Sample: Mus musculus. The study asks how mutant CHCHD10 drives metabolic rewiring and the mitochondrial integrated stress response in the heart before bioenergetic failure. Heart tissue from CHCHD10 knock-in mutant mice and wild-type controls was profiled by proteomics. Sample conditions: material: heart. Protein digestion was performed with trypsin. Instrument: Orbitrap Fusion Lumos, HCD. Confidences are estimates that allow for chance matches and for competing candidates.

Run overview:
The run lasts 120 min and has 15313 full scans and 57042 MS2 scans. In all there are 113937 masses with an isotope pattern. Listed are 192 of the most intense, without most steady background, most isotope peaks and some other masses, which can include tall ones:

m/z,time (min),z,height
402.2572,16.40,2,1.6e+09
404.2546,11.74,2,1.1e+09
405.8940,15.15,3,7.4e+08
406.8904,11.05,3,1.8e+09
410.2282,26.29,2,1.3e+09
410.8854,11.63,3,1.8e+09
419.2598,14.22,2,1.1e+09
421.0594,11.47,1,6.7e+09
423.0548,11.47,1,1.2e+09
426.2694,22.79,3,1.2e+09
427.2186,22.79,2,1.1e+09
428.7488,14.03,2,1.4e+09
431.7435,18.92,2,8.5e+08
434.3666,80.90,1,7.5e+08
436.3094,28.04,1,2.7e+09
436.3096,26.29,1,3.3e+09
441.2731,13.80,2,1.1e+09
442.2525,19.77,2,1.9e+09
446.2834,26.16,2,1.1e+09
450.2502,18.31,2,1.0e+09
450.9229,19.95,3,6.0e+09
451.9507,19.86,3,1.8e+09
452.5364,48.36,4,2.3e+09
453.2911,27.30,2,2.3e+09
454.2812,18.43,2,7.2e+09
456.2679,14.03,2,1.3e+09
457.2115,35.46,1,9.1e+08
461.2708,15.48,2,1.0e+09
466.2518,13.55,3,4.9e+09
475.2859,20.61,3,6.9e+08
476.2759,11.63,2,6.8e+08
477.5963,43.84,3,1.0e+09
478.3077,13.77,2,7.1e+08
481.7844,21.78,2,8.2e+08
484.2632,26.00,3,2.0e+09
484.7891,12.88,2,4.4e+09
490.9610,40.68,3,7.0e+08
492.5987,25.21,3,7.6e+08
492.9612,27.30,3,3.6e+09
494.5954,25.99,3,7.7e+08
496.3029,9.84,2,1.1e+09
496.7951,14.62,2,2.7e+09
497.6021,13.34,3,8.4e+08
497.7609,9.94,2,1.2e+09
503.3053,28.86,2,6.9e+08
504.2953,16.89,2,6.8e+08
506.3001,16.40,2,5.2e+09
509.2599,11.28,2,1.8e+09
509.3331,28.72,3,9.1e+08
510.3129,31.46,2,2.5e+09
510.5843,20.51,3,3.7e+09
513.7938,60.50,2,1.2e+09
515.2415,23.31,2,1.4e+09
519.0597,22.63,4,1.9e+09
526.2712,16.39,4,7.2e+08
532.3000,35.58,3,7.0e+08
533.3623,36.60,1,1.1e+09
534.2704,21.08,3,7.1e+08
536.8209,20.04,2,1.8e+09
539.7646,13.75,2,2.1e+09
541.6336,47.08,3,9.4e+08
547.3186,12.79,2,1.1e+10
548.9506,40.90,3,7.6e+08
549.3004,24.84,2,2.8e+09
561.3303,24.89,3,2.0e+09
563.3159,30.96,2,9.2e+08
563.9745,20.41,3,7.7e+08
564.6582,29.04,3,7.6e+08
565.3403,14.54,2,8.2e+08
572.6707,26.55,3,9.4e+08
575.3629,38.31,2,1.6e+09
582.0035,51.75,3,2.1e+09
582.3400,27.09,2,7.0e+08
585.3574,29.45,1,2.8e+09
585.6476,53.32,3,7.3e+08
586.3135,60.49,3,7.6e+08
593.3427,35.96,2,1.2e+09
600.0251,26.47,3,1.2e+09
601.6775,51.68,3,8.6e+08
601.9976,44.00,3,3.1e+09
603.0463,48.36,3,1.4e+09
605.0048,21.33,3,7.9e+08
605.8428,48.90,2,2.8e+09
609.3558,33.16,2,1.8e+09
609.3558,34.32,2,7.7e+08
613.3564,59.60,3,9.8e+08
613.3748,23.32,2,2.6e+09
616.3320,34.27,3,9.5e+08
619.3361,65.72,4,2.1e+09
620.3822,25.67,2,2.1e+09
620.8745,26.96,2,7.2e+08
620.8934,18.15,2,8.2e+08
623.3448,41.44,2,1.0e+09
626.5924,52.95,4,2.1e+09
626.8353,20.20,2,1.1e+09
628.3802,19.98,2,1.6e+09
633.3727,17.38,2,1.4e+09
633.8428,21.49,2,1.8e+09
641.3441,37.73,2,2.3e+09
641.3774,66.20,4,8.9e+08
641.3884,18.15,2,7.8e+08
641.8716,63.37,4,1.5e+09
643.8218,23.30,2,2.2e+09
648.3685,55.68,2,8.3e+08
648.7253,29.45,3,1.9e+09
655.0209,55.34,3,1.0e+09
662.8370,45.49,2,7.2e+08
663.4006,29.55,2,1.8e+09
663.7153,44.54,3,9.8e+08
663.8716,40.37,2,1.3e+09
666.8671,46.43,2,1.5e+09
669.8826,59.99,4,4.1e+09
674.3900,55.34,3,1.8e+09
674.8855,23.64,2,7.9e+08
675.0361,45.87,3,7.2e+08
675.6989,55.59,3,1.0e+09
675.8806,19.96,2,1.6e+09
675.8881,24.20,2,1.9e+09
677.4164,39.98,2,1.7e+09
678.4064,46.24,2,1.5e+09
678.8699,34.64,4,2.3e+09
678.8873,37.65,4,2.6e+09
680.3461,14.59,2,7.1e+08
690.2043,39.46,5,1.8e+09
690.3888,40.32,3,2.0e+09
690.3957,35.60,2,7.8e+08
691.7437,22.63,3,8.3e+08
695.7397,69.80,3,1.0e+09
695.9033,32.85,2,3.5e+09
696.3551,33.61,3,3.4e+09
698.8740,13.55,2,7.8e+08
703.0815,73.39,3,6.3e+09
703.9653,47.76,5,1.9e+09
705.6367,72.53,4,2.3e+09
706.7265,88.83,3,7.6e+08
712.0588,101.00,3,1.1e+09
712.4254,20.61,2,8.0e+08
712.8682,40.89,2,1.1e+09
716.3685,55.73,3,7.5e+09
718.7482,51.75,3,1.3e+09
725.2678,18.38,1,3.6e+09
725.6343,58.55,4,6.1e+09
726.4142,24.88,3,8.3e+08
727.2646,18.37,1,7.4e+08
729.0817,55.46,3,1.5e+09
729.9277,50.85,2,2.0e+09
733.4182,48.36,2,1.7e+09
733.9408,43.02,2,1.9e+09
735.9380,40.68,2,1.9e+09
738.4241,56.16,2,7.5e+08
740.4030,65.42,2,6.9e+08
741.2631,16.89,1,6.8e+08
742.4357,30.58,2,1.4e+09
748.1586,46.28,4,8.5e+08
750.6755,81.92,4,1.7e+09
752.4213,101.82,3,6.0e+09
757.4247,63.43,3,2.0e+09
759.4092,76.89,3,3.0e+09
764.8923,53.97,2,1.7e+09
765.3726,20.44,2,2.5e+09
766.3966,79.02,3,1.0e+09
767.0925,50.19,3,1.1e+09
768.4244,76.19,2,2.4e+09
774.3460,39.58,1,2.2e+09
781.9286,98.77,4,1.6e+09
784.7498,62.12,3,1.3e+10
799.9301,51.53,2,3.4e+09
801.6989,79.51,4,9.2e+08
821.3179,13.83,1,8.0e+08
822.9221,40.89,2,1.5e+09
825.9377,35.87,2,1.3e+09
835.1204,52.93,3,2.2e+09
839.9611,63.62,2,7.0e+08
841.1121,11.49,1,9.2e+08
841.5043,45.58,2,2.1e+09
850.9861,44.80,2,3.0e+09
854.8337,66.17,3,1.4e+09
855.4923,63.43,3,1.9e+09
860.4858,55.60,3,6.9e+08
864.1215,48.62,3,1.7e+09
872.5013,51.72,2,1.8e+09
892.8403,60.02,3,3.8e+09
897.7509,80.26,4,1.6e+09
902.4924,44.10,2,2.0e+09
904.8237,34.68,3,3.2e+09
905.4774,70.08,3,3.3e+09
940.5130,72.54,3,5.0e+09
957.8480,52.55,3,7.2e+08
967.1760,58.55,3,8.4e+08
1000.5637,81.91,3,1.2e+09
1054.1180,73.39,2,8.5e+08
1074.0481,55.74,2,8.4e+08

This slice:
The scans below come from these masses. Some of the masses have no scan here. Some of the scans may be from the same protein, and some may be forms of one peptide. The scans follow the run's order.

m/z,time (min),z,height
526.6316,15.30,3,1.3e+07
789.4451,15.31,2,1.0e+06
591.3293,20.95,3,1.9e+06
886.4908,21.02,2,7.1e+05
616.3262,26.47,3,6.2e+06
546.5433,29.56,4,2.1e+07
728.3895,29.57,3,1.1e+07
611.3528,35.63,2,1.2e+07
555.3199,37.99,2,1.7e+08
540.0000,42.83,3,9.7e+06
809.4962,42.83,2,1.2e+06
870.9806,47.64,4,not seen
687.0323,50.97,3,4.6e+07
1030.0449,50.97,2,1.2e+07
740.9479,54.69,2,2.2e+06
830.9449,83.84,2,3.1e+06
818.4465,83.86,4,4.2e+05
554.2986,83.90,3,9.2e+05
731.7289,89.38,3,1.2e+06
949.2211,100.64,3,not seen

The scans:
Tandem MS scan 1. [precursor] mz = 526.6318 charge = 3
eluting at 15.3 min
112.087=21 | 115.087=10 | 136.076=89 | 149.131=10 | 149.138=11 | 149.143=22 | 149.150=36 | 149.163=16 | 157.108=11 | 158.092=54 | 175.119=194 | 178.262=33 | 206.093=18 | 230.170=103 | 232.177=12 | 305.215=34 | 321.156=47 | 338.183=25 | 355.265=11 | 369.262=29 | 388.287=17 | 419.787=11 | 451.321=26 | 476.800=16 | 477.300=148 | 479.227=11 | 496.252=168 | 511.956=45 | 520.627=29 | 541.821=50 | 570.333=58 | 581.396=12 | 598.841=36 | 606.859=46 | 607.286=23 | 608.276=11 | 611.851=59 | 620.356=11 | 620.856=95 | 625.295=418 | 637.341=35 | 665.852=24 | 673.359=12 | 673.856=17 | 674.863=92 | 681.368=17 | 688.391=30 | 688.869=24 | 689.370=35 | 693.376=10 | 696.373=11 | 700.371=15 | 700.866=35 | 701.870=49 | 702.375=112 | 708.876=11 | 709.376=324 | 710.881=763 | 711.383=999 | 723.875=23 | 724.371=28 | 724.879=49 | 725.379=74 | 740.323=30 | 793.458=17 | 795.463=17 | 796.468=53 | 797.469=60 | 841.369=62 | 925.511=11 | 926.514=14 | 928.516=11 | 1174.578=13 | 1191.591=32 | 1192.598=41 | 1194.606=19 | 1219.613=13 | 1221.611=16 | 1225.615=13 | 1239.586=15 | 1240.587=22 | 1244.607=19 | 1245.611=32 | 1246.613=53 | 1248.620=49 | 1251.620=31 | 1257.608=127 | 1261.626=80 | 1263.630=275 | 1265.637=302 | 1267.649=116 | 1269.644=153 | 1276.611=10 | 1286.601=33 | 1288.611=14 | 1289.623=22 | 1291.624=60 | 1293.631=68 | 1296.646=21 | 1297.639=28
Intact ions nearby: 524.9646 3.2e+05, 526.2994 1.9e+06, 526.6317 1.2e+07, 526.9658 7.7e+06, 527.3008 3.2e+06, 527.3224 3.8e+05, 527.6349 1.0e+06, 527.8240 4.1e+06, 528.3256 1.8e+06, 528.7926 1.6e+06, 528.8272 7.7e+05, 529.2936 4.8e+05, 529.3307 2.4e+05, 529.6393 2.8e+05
Assignment: [TMTpro]-K[TMTpro]TDEGTYR [0.99]
From: Neural cell adhesion molecule 1 (Ncam1, P13595)
Identified fragments: 175.119: y1+, 338.183: y2+, 496.252: y4+, 625.295: y5+, 740.323: y6+, 841.369: y7+, 369.262: b1++, 419.787: b2++, 477.300: b3++, 541.821: b4++, 570.333: b5++, 620.856: b6++, 157.108: y1-H2O+, 158.092: y1-NH3+, 321.156: y2-NH3+, 479.227: y4-NH3+, 607.286: y5-H2O+, 611.851: b6-H2O++, 693.376: b7-H2O++, 520.627: precursor-H2O+++, 112.087: imm R-NH3, 136.076: imm Y, 305.215: intact tag

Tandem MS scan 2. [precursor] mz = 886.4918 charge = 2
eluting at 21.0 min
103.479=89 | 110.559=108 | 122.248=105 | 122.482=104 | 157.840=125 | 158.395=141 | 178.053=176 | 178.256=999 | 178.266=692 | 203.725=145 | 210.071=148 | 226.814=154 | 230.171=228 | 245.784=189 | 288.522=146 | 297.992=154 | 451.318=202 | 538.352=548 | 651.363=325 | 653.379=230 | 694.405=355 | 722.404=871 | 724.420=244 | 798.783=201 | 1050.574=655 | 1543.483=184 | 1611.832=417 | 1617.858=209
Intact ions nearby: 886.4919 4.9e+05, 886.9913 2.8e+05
Assignment: [TMTpro]-STTGAPSAAADSK[TMTpro] [0.99]
From: E3 ubiquitin-protein ligase HECTD1 (Hectd1, Q69ZR2)
Identified fragments: 451.318: y1+, 538.352: y2+, 653.379: y3+, 724.420: y4+, 1050.574: y8+, 651.363: b4+, 722.404: b5+, 694.405: a5+

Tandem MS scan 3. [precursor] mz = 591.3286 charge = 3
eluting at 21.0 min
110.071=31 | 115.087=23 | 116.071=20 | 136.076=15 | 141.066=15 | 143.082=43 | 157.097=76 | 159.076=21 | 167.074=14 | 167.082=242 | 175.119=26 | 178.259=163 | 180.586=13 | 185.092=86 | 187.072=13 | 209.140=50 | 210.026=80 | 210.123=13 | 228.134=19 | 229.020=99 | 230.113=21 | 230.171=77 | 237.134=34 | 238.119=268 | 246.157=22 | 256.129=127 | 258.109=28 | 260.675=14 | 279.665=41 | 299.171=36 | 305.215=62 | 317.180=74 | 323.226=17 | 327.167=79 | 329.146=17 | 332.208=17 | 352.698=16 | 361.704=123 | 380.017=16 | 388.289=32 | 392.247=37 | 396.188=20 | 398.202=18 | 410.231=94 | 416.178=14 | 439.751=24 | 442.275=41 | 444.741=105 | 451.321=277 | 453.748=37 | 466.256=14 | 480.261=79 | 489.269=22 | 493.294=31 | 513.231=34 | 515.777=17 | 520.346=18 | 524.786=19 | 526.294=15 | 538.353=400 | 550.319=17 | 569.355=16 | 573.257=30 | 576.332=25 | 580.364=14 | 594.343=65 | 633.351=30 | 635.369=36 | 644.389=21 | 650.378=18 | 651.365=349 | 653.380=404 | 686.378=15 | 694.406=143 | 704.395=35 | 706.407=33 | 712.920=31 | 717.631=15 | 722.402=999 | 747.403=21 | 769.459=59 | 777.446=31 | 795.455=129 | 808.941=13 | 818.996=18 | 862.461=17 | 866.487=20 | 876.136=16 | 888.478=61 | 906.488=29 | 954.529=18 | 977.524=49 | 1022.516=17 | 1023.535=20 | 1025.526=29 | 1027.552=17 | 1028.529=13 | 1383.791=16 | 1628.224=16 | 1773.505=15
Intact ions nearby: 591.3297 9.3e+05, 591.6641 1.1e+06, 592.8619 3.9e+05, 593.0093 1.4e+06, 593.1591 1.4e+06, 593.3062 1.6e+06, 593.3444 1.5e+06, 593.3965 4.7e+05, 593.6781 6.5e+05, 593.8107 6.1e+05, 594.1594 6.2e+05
Same neutral mass as scan 2, at another charge and at about the same time. The peaks in common include scan 2's b4+, b5+, y1+, y2+ and y3+.
Assignment: [TMTpro]-STTGAPSAAADSK[TMTpro] [0.99]
From: E3 ubiquitin-protein ligase HECTD1 (Hectd1, Q69ZR2)
Identified fragments: 451.321: y1+, 538.353: y2+, 653.380: y3+, 795.455: y5+, 866.487: y6+, 392.247: b1+, 493.294: b2+, 594.343: b3+, 651.365: b4+, 722.402: b5+, 906.488: b7+, 977.524: b8+, 520.346: y2-H2O+, 260.675: y2-H2O++, 635.369: y3-H2O+, 706.407: y4-H2O+, 777.446: y5-H2O+, 576.332: b3-H2O+, 633.351: b4-H2O+, 704.395: b5-H2O+, 888.478: b7-H2O+, 694.406: a5+, 115.087: internal AA-CO, 141.066: internal TG-H2O, 143.082: internal AA, 157.097: internal PS-CO, 159.076: internal TG, 167.082: internal PS-H2O, 185.092: internal PS, 187.072: internal AD, 230.113: internal TGA, 238.119: internal APS-H2O, 256.129: internal APS, 258.109: internal AAD, 327.167: internal TGAP, 329.146: internal AAAD, 398.202: internal PSAAA, 513.231: internal PSAAAD, 305.215: intact tag

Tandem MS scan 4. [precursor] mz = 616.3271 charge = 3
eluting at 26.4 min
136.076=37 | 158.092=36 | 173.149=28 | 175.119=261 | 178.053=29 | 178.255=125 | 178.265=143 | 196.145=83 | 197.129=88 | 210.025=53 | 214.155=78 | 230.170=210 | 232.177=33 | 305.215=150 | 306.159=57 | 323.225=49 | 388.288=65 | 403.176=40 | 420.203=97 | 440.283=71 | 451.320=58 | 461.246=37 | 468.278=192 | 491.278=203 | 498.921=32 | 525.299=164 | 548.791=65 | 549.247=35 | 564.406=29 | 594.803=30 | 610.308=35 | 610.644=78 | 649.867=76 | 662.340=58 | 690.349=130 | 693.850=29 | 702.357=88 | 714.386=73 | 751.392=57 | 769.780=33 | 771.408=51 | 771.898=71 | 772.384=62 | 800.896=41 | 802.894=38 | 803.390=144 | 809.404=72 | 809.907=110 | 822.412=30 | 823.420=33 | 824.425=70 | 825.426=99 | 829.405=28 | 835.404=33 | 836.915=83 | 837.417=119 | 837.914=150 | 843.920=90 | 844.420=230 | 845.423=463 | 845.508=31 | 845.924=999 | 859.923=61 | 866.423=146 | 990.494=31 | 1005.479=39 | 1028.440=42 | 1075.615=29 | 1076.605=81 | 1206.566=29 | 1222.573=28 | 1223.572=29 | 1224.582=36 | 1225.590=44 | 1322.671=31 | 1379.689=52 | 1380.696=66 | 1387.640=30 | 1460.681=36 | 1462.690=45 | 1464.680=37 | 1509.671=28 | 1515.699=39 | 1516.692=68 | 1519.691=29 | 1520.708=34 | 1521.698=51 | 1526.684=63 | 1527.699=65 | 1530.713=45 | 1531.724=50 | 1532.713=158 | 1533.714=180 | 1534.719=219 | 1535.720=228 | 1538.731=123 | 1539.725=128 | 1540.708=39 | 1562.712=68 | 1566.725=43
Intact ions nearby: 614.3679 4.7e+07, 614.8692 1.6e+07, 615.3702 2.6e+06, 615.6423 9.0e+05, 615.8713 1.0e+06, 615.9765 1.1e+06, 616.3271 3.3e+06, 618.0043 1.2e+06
Assignment: [TMTpro]-YGPEDK[TMTpro]ENMR [0.99]
From: Bis(5'-adenosyl)-triphosphatase enpp4 (Enpp4, Q8BTJ4)
Identified fragments: 175.119: y1+, 306.159: y2+, 420.203: y3+, 549.247: y4+, 491.278: y5++, 548.791: y6++, 1322.671: y8+, 1379.689: y9+, 690.349: y9++, 468.278: b1+, 525.299: b2+, 751.392: b4+, 866.423: b5+, 649.867: b6++, 714.386: b7++, 771.408: b8++, 158.092: y1-NH3+, 403.176: y3-NH3+, 440.283: a1+, 610.644: precursor-NH3+++, 136.076: imm Y, 305.215: intact tag, 1380.696: y9+ 13C

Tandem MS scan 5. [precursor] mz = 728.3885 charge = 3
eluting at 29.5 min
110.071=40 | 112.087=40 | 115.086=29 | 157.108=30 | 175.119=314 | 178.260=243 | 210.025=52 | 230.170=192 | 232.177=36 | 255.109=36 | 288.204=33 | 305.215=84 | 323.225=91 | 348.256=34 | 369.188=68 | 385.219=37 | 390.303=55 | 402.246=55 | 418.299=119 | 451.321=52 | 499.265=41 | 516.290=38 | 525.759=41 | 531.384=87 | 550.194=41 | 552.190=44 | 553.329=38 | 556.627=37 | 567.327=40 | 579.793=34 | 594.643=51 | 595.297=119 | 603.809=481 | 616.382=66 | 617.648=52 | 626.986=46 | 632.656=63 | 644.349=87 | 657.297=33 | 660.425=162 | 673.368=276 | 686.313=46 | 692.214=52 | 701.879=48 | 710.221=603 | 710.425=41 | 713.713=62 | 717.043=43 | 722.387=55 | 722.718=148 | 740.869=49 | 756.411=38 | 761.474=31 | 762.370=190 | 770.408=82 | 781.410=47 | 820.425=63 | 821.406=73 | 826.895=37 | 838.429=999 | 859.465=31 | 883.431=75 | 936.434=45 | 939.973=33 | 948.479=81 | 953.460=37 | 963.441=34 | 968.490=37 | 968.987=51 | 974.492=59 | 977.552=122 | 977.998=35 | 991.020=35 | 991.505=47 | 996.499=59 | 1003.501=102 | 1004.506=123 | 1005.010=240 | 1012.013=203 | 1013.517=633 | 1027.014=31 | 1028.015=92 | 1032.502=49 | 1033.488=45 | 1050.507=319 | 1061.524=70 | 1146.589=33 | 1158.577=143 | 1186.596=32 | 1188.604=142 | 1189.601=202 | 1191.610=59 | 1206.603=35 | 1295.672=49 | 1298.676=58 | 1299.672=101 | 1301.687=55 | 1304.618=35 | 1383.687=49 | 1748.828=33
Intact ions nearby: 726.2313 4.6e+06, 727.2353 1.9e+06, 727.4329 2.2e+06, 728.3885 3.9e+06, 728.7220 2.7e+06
Assignment: [TMTpro]-LLETTDRPDGHQNNLR [0.99]
From: Importin subunit beta-1 (Kpnb1, P70168)
Identified fragments: 175.119: y1+, 288.204: y2+, 402.246: y3+, 516.290: y4+, 644.349: y5+, 781.410: y6+, 838.429: y7+, 953.460: y8+, 1050.507: y9+, 525.759: y9++, 1206.603: y10+, 603.809: y10++, 762.370: y13++, 826.895: y14++, 883.431: y15++, 418.299: b1+, 531.384: b2+, 660.425: b3+, 761.474: b4+, 977.552: b6+, 567.327: b7++, 673.368: b9++, 701.879: b10++, 770.408: b11++, 948.479: b14++, 157.108: y1-H2O+, 385.219: y3-NH3+, 499.265: y4-NH3+, 821.406: y7-NH3+, 936.434: y8-NH3+, 1032.502: y9-H2O+, 1033.488: y9-NH3+, 1188.604: y10-H2O+, 595.297: y10-NH3++, 1304.618: y11-NH3+, 1748.828: y15-NH3+, 939.973: b14-NH3++, 390.303: a1+, 722.387: precursor-H2O+++, 722.718: precursor-NH3+++, 369.188: internal DRP, 110.071: imm H, 112.087: imm R-NH3, 305.215: intact tag, 1189.601: y10-H2O+ 13C

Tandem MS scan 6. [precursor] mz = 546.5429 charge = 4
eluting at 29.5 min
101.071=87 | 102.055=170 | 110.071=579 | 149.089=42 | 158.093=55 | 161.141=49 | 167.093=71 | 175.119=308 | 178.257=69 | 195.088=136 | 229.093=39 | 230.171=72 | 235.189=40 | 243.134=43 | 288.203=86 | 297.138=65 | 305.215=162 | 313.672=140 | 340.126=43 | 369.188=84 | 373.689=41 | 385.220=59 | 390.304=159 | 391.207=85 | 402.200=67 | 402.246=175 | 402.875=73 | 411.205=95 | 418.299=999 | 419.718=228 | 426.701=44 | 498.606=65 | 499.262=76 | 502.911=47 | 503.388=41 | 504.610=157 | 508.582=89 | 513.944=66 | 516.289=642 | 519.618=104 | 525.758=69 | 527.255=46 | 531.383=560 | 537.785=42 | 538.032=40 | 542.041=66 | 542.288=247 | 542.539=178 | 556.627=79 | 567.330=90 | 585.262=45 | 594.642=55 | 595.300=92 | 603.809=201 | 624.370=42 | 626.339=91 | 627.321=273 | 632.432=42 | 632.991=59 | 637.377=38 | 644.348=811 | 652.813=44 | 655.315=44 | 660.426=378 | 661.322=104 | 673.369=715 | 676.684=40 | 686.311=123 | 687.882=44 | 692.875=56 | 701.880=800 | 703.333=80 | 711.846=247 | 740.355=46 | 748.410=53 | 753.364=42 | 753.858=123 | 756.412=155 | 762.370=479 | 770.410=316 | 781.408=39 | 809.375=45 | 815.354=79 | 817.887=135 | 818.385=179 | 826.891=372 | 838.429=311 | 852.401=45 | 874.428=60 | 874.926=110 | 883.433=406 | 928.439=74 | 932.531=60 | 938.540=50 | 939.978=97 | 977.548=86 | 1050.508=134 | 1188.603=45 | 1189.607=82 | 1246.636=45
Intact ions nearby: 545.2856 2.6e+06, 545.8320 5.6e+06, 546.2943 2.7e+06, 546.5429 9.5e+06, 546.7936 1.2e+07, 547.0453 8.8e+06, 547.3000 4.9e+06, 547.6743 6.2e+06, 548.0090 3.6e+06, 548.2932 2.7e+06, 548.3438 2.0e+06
Same neutral mass as scan 5, in a different charge state and at about the same time. Recurring here: scan 5's y6+, y7+, y9+, y9++, y10++, y13++, y14++ and y15++.
Assignment: [TMTpro]-LLETTDRPDGHQNNLR [0.99]
From: Importin subunit beta-1 (Kpnb1, P70168)
Identified fragments: 175.119: y1+, 288.203: y2+, 402.246: y3+, 516.289: y4+, 644.348: y5+, 781.408: y6+, 391.207: y6++, 838.429: y7+, 419.718: y7++, 1050.508: y9+, 525.758: y9++, 603.809: y10++, 402.875: y10+++, 661.322: y11++, 711.846: y12++, 762.370: y13++, 508.582: y13+++, 826.891: y14++, 883.433: y15++, 418.299: b1+, 531.383: b2+, 660.426: b3+, 977.548: b6+, 567.330: b7++, 673.369: b9++, 701.880: b10++, 770.410: b11++, 513.944: b11+++, 556.627: b12+++, 594.642: b13+++, 158.093: y1-NH3+, 385.220: y3-NH3+, 499.262: y4-NH3+, 627.321: y5-NH3+, 411.205: y7-NH3++, 1188.603: y10-H2O+, 595.300: y10-NH3++, 652.813: y11-NH3++, 703.333: y12-NH3++, 753.364: y13-H2O++, 753.858: y13-NH3++, 817.887: y14-H2O++, 818.385: y14-NH3++, 874.428: y15-H2O++, 874.926: y15-NH3++, 692.875: b10-H2O++, 390.304: a1+, 503.388: a2+, 632.432: a3+, 542.041: precursor-H2O++++, 542.288: precursor-NH3++++, 167.093: internal GH-CO, 195.088: internal GH, 229.093: internal NN, 243.134: internal LE, 369.188: internal DRP, 101.071: imm Q, 102.055: imm E, 110.071: imm H, 305.215: intact tag, 542.539: precursor-NH3++++ 13C

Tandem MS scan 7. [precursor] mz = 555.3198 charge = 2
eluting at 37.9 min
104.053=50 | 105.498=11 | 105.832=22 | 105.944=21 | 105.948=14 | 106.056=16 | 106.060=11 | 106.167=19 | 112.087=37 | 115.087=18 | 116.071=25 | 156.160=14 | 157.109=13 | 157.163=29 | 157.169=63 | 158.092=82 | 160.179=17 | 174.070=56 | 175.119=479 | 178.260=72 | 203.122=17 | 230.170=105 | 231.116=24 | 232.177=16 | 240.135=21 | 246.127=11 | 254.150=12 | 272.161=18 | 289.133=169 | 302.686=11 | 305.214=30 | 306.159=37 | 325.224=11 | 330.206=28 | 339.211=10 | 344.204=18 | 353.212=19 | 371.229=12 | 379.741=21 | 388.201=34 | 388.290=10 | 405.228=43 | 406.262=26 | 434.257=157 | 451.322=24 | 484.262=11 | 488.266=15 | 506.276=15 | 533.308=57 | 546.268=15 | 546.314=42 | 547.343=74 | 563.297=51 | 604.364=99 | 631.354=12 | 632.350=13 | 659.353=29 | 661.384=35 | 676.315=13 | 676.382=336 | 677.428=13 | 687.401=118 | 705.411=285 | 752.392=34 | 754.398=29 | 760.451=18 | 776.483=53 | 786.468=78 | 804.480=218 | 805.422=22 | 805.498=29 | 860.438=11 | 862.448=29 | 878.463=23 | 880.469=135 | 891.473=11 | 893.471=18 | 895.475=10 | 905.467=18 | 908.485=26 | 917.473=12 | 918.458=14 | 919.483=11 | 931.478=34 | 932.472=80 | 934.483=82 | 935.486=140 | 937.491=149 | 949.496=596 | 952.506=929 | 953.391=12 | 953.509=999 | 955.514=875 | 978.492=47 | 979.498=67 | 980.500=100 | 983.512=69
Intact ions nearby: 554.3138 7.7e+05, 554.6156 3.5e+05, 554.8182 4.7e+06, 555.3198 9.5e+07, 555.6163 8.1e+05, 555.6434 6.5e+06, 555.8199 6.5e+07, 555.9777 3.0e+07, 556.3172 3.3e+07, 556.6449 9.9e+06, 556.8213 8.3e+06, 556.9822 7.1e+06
Assignment: [TMTpro]-ELGTVMR [0.99]
From: Calmodulin-1 (Calm1, P0DP26) (or a close relative)
Identified fragments: 175.119: y1+, 306.159: y2+, 405.228: y3+, 506.276: y4+, 563.297: y5+, 676.382: y6+, 434.257: b1+, 547.343: b2+, 604.364: b3+, 705.411: b4+, 804.480: b5+, 157.109: y1-H2O+, 158.092: y1-NH3+, 289.133: y2-NH3+, 388.201: y3-NH3+, 488.266: y4-H2O+, 546.268: y5-NH3+, 659.353: y6-NH3+, 687.401: b4-H2O+, 786.468: b5-H2O+, 406.262: a1+, 776.483: a5+, 546.314: precursor-H2O++, 254.150: internal LGT-H2O, 272.161: internal LGT, 371.229: internal LGTV, 104.053: imm M, 112.087: imm R-NH3, 305.214: intact tag

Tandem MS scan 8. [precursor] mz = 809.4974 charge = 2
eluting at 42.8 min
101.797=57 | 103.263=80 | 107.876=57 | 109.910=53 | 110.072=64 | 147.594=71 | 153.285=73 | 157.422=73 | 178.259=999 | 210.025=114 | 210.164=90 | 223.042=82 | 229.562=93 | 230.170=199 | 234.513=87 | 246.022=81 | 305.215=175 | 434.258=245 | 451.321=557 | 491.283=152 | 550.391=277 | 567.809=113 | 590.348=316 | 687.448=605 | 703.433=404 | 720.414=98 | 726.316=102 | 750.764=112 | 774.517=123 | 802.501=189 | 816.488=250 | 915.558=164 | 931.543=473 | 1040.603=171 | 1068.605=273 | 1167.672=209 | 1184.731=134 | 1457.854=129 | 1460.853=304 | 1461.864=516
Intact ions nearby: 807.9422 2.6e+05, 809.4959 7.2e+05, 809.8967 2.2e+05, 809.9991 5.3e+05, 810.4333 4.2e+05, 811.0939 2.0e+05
Assignment: [TMTpro]-EGVLVEHVK[TMTpro] [0.99]
From: Bis(5'-adenosyl)-triphosphatase enpp4 (Enpp4, Q8BTJ4)
Identified fragments: 451.321: y1+, 550.391: y2+, 687.448: y3+, 816.488: y4+, 915.558: y5+, 1184.731: y8+, 434.258: b1+, 491.283: b2+, 590.348: b3+, 703.433: b4+, 802.501: b5+, 931.543: b6+, 1068.605: b7+, 1167.672: b8+, 1040.603: a7+, 110.072: imm H, 305.215: intact tag

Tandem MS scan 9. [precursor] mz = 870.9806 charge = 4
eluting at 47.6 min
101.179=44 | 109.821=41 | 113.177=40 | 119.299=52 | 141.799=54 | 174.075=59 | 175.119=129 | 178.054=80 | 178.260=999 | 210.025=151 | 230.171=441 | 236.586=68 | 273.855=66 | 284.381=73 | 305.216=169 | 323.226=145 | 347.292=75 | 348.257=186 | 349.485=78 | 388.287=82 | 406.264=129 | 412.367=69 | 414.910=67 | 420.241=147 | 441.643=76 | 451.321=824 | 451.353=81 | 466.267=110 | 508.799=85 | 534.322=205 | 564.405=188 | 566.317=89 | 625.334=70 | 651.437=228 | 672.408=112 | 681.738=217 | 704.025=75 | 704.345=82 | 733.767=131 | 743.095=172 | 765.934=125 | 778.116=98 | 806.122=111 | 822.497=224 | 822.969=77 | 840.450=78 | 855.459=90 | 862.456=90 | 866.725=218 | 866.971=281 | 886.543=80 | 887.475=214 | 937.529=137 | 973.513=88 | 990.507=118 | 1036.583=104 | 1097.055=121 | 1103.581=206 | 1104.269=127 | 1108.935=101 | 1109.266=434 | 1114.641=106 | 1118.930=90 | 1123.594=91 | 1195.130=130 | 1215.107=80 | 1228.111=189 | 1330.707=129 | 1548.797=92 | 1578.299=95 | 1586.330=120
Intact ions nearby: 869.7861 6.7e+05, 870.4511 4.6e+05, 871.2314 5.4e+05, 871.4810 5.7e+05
Assignment: [TMTpro]-TQPVREPSAPK[TMTpro]LEGQMGEDGNSIK[TMTpro] [0.90]
From: Neural cell adhesion molecule 1 (Ncam1, P13595)
Identified fragments: 451.321: y1+, 564.405: y2+, 651.437: y3+, 822.497: y5+, 937.529: y6+, 1123.594: y8+, 406.264: b1+, 534.322: b2+, 886.543: b5+, 743.095: b15+++, 866.725: precursor-NH3++++, 305.216: intact tag, 866.971: precursor-NH3++++ 13C

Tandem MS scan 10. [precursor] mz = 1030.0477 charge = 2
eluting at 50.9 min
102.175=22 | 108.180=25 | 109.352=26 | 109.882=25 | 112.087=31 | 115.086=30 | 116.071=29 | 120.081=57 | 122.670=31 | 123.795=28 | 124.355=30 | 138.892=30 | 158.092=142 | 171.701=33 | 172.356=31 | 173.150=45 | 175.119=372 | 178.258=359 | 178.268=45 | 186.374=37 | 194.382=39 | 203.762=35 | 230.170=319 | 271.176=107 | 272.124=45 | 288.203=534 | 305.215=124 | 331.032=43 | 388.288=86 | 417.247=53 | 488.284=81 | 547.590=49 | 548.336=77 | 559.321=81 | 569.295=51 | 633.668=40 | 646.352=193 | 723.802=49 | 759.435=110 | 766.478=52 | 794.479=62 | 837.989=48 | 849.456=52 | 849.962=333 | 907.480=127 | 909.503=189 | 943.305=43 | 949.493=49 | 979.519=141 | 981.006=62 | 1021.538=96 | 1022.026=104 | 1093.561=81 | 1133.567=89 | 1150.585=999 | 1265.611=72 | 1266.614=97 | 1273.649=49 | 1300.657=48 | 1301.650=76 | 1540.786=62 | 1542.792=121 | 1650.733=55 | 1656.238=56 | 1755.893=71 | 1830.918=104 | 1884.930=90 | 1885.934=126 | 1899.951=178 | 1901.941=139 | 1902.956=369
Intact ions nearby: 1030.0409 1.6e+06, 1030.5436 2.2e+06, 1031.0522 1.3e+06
Assignment: VFDK[TMTpro]DGNGYISAAELR [0.99]
From: Calmodulin-1 (Calm1, P0DP26)
Identified fragments: 175.119: y1+, 288.203: y2+, 417.247: y3+, 488.284: y4+, 559.321: y5+, 646.352: y6+, 759.435: y7+, 979.519: y9+, 1093.561: y10+, 1150.585: y11+, 1265.611: y12+, 849.456: y13++, 794.479: b4+, 909.503: b5+, 569.295: b8++, 1300.657: b9+, 158.092: y1-NH3+, 271.176: y2-NH3+, 1133.567: y11-NH3+, 949.493: b6-NH3+, 766.478: a4+, 1021.538: precursor-NH3++, 272.124: internal AAE, 548.336: internal DK[TMTpro], 112.087: imm R-NH3, 120.081: imm F, 305.215: intact tag, 1266.614: y12+ 13C, 1301.650: b9+ 13C

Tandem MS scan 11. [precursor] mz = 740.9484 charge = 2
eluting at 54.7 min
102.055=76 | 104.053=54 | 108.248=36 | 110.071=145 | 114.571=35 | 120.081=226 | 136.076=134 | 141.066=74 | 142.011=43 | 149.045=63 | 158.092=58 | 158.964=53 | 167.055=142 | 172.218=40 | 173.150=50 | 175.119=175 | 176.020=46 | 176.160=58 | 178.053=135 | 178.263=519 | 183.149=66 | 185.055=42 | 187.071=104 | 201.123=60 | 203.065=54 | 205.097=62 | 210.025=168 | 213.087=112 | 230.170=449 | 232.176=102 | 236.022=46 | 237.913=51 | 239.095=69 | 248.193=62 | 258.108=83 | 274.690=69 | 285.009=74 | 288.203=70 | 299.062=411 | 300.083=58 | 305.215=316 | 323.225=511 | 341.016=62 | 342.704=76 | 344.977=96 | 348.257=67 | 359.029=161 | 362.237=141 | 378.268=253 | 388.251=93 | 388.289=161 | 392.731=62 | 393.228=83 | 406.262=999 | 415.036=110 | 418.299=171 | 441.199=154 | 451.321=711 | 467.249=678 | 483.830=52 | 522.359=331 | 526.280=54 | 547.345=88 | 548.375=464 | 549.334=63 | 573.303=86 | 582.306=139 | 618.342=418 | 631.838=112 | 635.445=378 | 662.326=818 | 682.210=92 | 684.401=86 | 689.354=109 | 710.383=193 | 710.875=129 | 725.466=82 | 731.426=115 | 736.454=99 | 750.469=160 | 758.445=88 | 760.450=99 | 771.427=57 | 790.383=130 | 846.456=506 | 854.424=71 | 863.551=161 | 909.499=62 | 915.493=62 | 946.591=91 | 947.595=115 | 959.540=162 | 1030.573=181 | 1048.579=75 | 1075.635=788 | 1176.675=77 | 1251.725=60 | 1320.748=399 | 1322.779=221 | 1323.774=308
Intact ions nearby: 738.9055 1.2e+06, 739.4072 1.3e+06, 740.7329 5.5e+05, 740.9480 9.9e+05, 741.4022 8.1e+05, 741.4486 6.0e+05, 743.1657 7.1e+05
Assignment: [TMTpro]-TPDIDLAK[TMTpro] [0.99]
From: Neural cell adhesion molecule 1 (Ncam1, P13595)
Identified fragments: 451.321: y1+, 522.359: y2+, 635.445: y3+, 750.469: y4+, 863.551: y5+, 1075.635: y7+, 406.262: b1+, 618.342: b3+, 731.426: b4+, 846.456: b5+, 959.540: b6+, 1030.573: b7+, 378.268: a1+, 441.199: internal PDID, 305.215: intact tag

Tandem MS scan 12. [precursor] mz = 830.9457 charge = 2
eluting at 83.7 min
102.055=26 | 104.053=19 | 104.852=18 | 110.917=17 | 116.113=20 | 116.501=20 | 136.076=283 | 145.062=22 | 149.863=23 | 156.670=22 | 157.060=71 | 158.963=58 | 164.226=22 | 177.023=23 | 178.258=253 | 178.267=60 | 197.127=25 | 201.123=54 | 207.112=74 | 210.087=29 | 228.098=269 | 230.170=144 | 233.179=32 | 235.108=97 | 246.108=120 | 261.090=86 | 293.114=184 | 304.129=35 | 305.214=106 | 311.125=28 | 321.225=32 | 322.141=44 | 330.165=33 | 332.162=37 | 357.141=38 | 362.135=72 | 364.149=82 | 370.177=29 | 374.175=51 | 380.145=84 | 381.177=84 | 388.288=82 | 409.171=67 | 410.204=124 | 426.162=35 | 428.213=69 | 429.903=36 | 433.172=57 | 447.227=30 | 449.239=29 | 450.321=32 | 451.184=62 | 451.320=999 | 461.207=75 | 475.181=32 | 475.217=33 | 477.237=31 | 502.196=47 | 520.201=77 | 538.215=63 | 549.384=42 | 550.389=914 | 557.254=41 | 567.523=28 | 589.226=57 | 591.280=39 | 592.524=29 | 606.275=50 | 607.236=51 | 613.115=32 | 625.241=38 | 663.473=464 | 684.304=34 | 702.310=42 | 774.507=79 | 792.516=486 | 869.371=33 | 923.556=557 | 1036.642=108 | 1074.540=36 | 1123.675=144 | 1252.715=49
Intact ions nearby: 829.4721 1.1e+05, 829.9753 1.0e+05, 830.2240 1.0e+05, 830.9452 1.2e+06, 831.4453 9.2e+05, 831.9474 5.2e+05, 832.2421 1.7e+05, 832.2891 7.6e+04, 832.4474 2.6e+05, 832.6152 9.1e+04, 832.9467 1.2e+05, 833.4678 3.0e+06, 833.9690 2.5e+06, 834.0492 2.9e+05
Assignment: SSAYESLMEIVK[TMTpro] [0.99]
From: Importin subunit beta-1 (Kpnb1, P70168)
Identified fragments: 451.320: y1+, 550.389: y2+, 663.473: y3+, 792.516: y4+, 923.556: y5+, 1036.642: y6+, 1123.675: y7+, 1252.715: y8+, 246.108: b3+, 409.171: b4+, 538.215: b5+, 625.241: b6+, 869.371: b8+, 774.507: y4-H2O+, 157.060: b2-H2O+, 228.098: b3-H2O+, 520.201: b5-H2O+, 607.236: b6-H2O+, 381.177: a4+, 201.123: internal SL, 207.112: internal AY-CO, 235.108: internal AY, 261.090: internal ME, 293.114: internal YE, 304.129: internal SAY-H2O, 322.141: internal SAY, 330.165: internal ESL, 332.162: internal SLM, 362.135: internal YES-H2O, 364.149: internal AYE, 374.175: internal LME, 380.145: internal YES, 451.184: internal SAYE, 461.207: internal ESLM, 102.055: imm E, 104.053: imm M, 136.076: imm Y, 305.214: intact tag

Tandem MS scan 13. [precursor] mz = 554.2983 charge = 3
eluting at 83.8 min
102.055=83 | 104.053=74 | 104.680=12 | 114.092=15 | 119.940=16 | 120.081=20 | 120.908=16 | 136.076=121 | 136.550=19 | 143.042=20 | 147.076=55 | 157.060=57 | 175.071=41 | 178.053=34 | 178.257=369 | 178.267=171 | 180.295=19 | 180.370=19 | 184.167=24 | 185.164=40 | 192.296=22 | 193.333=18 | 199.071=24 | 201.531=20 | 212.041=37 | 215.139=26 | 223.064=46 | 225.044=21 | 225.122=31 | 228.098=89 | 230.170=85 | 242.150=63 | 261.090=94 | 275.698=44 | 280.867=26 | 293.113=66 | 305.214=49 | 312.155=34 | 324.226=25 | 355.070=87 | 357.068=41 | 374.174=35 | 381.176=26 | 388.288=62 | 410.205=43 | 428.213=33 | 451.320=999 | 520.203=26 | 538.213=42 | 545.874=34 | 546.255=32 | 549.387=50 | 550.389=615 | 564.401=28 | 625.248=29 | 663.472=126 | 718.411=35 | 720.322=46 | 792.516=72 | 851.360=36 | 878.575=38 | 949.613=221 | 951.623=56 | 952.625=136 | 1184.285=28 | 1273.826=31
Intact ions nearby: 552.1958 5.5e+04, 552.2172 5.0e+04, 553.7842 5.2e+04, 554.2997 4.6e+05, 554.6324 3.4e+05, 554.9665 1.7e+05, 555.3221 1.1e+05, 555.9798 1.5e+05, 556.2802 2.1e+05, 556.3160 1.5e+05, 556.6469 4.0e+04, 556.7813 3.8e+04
The same neutral mass as scan 12, at another charge and at about the same time. Recurring here: scan 12's b5+, b6+, y1+, y2+, y3+ and y4+.
Assignment: SSAYESLMEIVK[TMTpro] [0.99]
From: Importin subunit beta-1 (Kpnb1, P70168)
Identified fragments: 451.320: y1+, 550.389: y2+, 275.698: y2++, 663.472: y3+, 792.516: y4+, 175.071: b2+, 538.213: b5+, 625.248: b6+, 157.060: b2-H2O+, 228.098: b3-H2O+, 520.203: b5-H2O+, 720.322: b7-H2O+, 851.360: b8-H2O+, 147.076: a2+, 261.090: internal ME, 293.113: internal YE, 374.174: internal LME, 102.055: imm E, 104.053: imm M, 136.076: imm Y, 305.214: intact tag

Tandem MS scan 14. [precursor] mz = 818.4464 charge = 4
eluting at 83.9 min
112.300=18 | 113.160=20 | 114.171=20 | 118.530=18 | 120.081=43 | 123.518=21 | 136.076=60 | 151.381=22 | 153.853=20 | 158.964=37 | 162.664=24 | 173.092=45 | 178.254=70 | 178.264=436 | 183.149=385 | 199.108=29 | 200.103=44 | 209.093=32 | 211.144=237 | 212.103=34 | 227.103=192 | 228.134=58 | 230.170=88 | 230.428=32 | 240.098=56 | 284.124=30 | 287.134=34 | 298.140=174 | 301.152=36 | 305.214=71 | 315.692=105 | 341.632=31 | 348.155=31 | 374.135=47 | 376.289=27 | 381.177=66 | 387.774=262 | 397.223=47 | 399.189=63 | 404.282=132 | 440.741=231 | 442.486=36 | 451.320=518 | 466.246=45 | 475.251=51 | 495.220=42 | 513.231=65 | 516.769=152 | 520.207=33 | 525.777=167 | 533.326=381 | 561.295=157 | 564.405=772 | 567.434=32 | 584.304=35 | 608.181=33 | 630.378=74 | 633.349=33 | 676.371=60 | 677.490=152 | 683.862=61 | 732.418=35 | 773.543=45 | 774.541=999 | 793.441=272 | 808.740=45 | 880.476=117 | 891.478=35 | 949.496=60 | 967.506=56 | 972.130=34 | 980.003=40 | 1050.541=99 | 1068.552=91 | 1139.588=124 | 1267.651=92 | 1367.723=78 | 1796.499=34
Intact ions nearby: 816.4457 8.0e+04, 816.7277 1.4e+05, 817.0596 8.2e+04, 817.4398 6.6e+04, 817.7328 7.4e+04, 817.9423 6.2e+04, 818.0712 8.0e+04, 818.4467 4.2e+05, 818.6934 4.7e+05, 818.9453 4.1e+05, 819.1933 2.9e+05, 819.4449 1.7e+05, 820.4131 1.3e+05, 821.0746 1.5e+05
Assignment: [TMTpro]-VEPYSSTAQVQFDEPEATGGVPILK[TMTpro] [0.90]
From: Neural cell adhesion molecule 1 (Ncam1, P13595)
Identified fragments: 451.320: y1+, 564.405: y2+, 677.490: y3+, 774.541: y4+, 387.774: y4++, 404.282: b1+, 533.326: b2+, 630.378: b3+, 793.441: b4+, 880.476: b5+, 967.506: b6+, 1068.552: b7+, 1139.588: b8+, 1267.651: b9+, 949.496: b6-H2O+, 1050.541: b7-H2O+, 376.289: a1+, 173.092: internal TA, 183.149: internal PI-CO, 199.108: internal EP-CO, 200.103: internal AQ, 209.093: internal EP-H2O, 211.144: internal PI, 227.103: internal EP, 228.134: internal QV, 287.134: internal ATGG, 298.140: internal PEA, 301.152: internal TAQ, 348.155: internal PYS, 399.189: internal PEAT, 513.231: internal PEATGG, 520.207: internal QFDE, 120.081: imm F, 136.076: imm Y, 305.214: intact tag

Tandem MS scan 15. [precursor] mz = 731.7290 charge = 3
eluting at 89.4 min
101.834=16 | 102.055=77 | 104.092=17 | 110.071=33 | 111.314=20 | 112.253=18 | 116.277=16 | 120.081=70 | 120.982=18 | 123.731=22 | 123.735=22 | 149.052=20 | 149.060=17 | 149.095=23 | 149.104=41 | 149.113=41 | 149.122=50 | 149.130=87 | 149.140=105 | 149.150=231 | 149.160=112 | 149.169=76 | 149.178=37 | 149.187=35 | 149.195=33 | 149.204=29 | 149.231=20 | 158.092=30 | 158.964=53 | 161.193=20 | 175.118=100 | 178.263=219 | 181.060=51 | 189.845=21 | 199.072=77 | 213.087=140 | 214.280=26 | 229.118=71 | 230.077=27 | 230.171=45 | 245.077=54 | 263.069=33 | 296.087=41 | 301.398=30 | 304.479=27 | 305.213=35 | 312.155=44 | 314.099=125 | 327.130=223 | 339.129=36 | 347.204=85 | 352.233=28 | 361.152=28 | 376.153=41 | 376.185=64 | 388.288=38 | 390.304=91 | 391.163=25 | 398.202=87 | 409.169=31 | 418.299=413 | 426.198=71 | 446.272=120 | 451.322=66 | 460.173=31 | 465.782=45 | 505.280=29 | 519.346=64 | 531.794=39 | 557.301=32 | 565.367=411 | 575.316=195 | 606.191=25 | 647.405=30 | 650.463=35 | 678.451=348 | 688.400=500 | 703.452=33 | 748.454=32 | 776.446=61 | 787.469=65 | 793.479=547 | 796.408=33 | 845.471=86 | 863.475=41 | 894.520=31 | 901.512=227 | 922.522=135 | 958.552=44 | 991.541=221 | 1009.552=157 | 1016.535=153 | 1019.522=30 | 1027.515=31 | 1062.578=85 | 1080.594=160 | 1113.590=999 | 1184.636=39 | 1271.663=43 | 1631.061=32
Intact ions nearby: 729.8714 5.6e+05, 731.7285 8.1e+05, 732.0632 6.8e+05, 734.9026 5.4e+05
Assignment: [TMTpro]-IFLDESAPDNVLEVTAR [0.99]
From: E3 ubiquitin-protein ligase HECTD1 (Hectd1, Q69ZR2)
Identified fragments: 175.118: y1+, 347.204: y3+, 446.272: y4+, 575.316: y5+, 688.400: y6+, 787.469: y7+, 901.512: y8+, 1016.535: y9+, 1113.590: y10+, 557.301: y10++, 1184.636: y11+, 1271.663: y12+, 418.299: b1+, 565.367: b2+, 678.451: b3+, 793.479: b4+, 922.522: b5+, 1009.552: b6+, 1080.594: b7+, 158.092: y1-NH3+, 991.541: b6-H2O+, 1062.578: b7-H2O+, 390.304: a1+, 650.463: a3+, 213.087: internal PD, 229.118: internal LD, 230.077: internal DN, 245.077: internal DE, 327.130: internal PDN, 376.185: internal FLD, 426.198: internal PDNV, 102.055: imm E, 120.081: imm F, 305.213: intact tag

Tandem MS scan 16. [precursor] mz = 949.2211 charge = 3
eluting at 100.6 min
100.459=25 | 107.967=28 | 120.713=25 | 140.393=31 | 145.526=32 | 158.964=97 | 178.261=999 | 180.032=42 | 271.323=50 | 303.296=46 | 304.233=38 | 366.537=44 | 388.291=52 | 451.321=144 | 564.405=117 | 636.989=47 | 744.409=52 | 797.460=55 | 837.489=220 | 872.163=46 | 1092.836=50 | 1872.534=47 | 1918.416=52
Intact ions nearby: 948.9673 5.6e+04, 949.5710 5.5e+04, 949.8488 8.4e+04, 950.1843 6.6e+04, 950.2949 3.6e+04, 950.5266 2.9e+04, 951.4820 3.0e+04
Assignment: no confident match

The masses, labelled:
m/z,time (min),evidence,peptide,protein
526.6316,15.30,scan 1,[TMTpro]-K[TMTpro]TDEGTYR,Ncam1
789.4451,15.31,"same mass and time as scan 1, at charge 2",[TMTpro]-K[TMTpro]TDEGTYR,Ncam1
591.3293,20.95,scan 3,[TMTpro]-STTGAPSAAADSK[TMTpro],Hectd1
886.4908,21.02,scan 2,[TMTpro]-STTGAPSAAADSK[TMTpro],Hectd1
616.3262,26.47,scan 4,[TMTpro]-YGPEDK[TMTpro]ENMR,Enpp4
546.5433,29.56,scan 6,[TMTpro]-LLETTDRPDGHQNNLR,Kpnb1
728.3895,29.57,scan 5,[TMTpro]-LLETTDRPDGHQNNLR,Kpnb1
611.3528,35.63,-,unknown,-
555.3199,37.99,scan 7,[TMTpro]-ELGTVMR,Calm1 (or a close relative)
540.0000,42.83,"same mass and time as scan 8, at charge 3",[TMTpro]-EGVLVEHVK[TMTpro],Enpp4
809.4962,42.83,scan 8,[TMTpro]-EGVLVEHVK[TMTpro],Enpp4
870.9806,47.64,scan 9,[TMTpro]-TQPVREPSAPK[TMTpro]LEGQMGEDGNSIK[TMTpro],Ncam1
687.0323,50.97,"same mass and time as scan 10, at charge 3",VFDK[TMTpro]DGNGYISAAELR,Calm1
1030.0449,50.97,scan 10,VFDK[TMTpro]DGNGYISAAELR,Calm1
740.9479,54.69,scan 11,[TMTpro]-TPDIDLAK[TMTpro],Ncam1
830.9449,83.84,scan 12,SSAYESLMEIVK[TMTpro],Kpnb1
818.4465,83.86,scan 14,[TMTpro]-VEPYSSTAQVQFDEPEATGGVPILK[TMTpro],Ncam1
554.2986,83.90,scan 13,SSAYESLMEIVK[TMTpro],Kpnb1
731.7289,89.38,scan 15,[TMTpro]-IFLDESAPDNVLEVTAR,Hectd1
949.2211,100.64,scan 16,unknown,-

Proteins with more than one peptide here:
- Scans 1, 9, 11 and 14: 4 peptides of Neural cell adhesion molecule 1 (Ncam1, P13595). These scans cover residues 181-188, 509-533, 596-619 and 1030-1037 of its 1115 residues.
- Scans 2, 3 and 15: 2 peptides of E3 ubiquitin-protein ligase HECTD1 (Hectd1, Q69ZR2). These scans cover residues 60-76 and 259-271 of its 2618 residues.
- Scans 4 and 8: 2 peptides of Bis(5'-adenosyl)-triphosphatase enpp4 (Enpp4, Q8BTJ4). These scans cover residues 58-66 and 198-207 of its 456 residues.
- Scans 5, 6, 12 and 13: 2 peptides of Importin subunit beta-1 (Kpnb1, P70168). These scans cover residues 510-537 of its 876 residues.
- Scans 7 and 10: 2 peptides of Calmodulin-1 (Calm1, P0DP26). These scans cover residues 32-38 and 92-107 of its 149 residues. 1 of the peptides could also come from a close relative.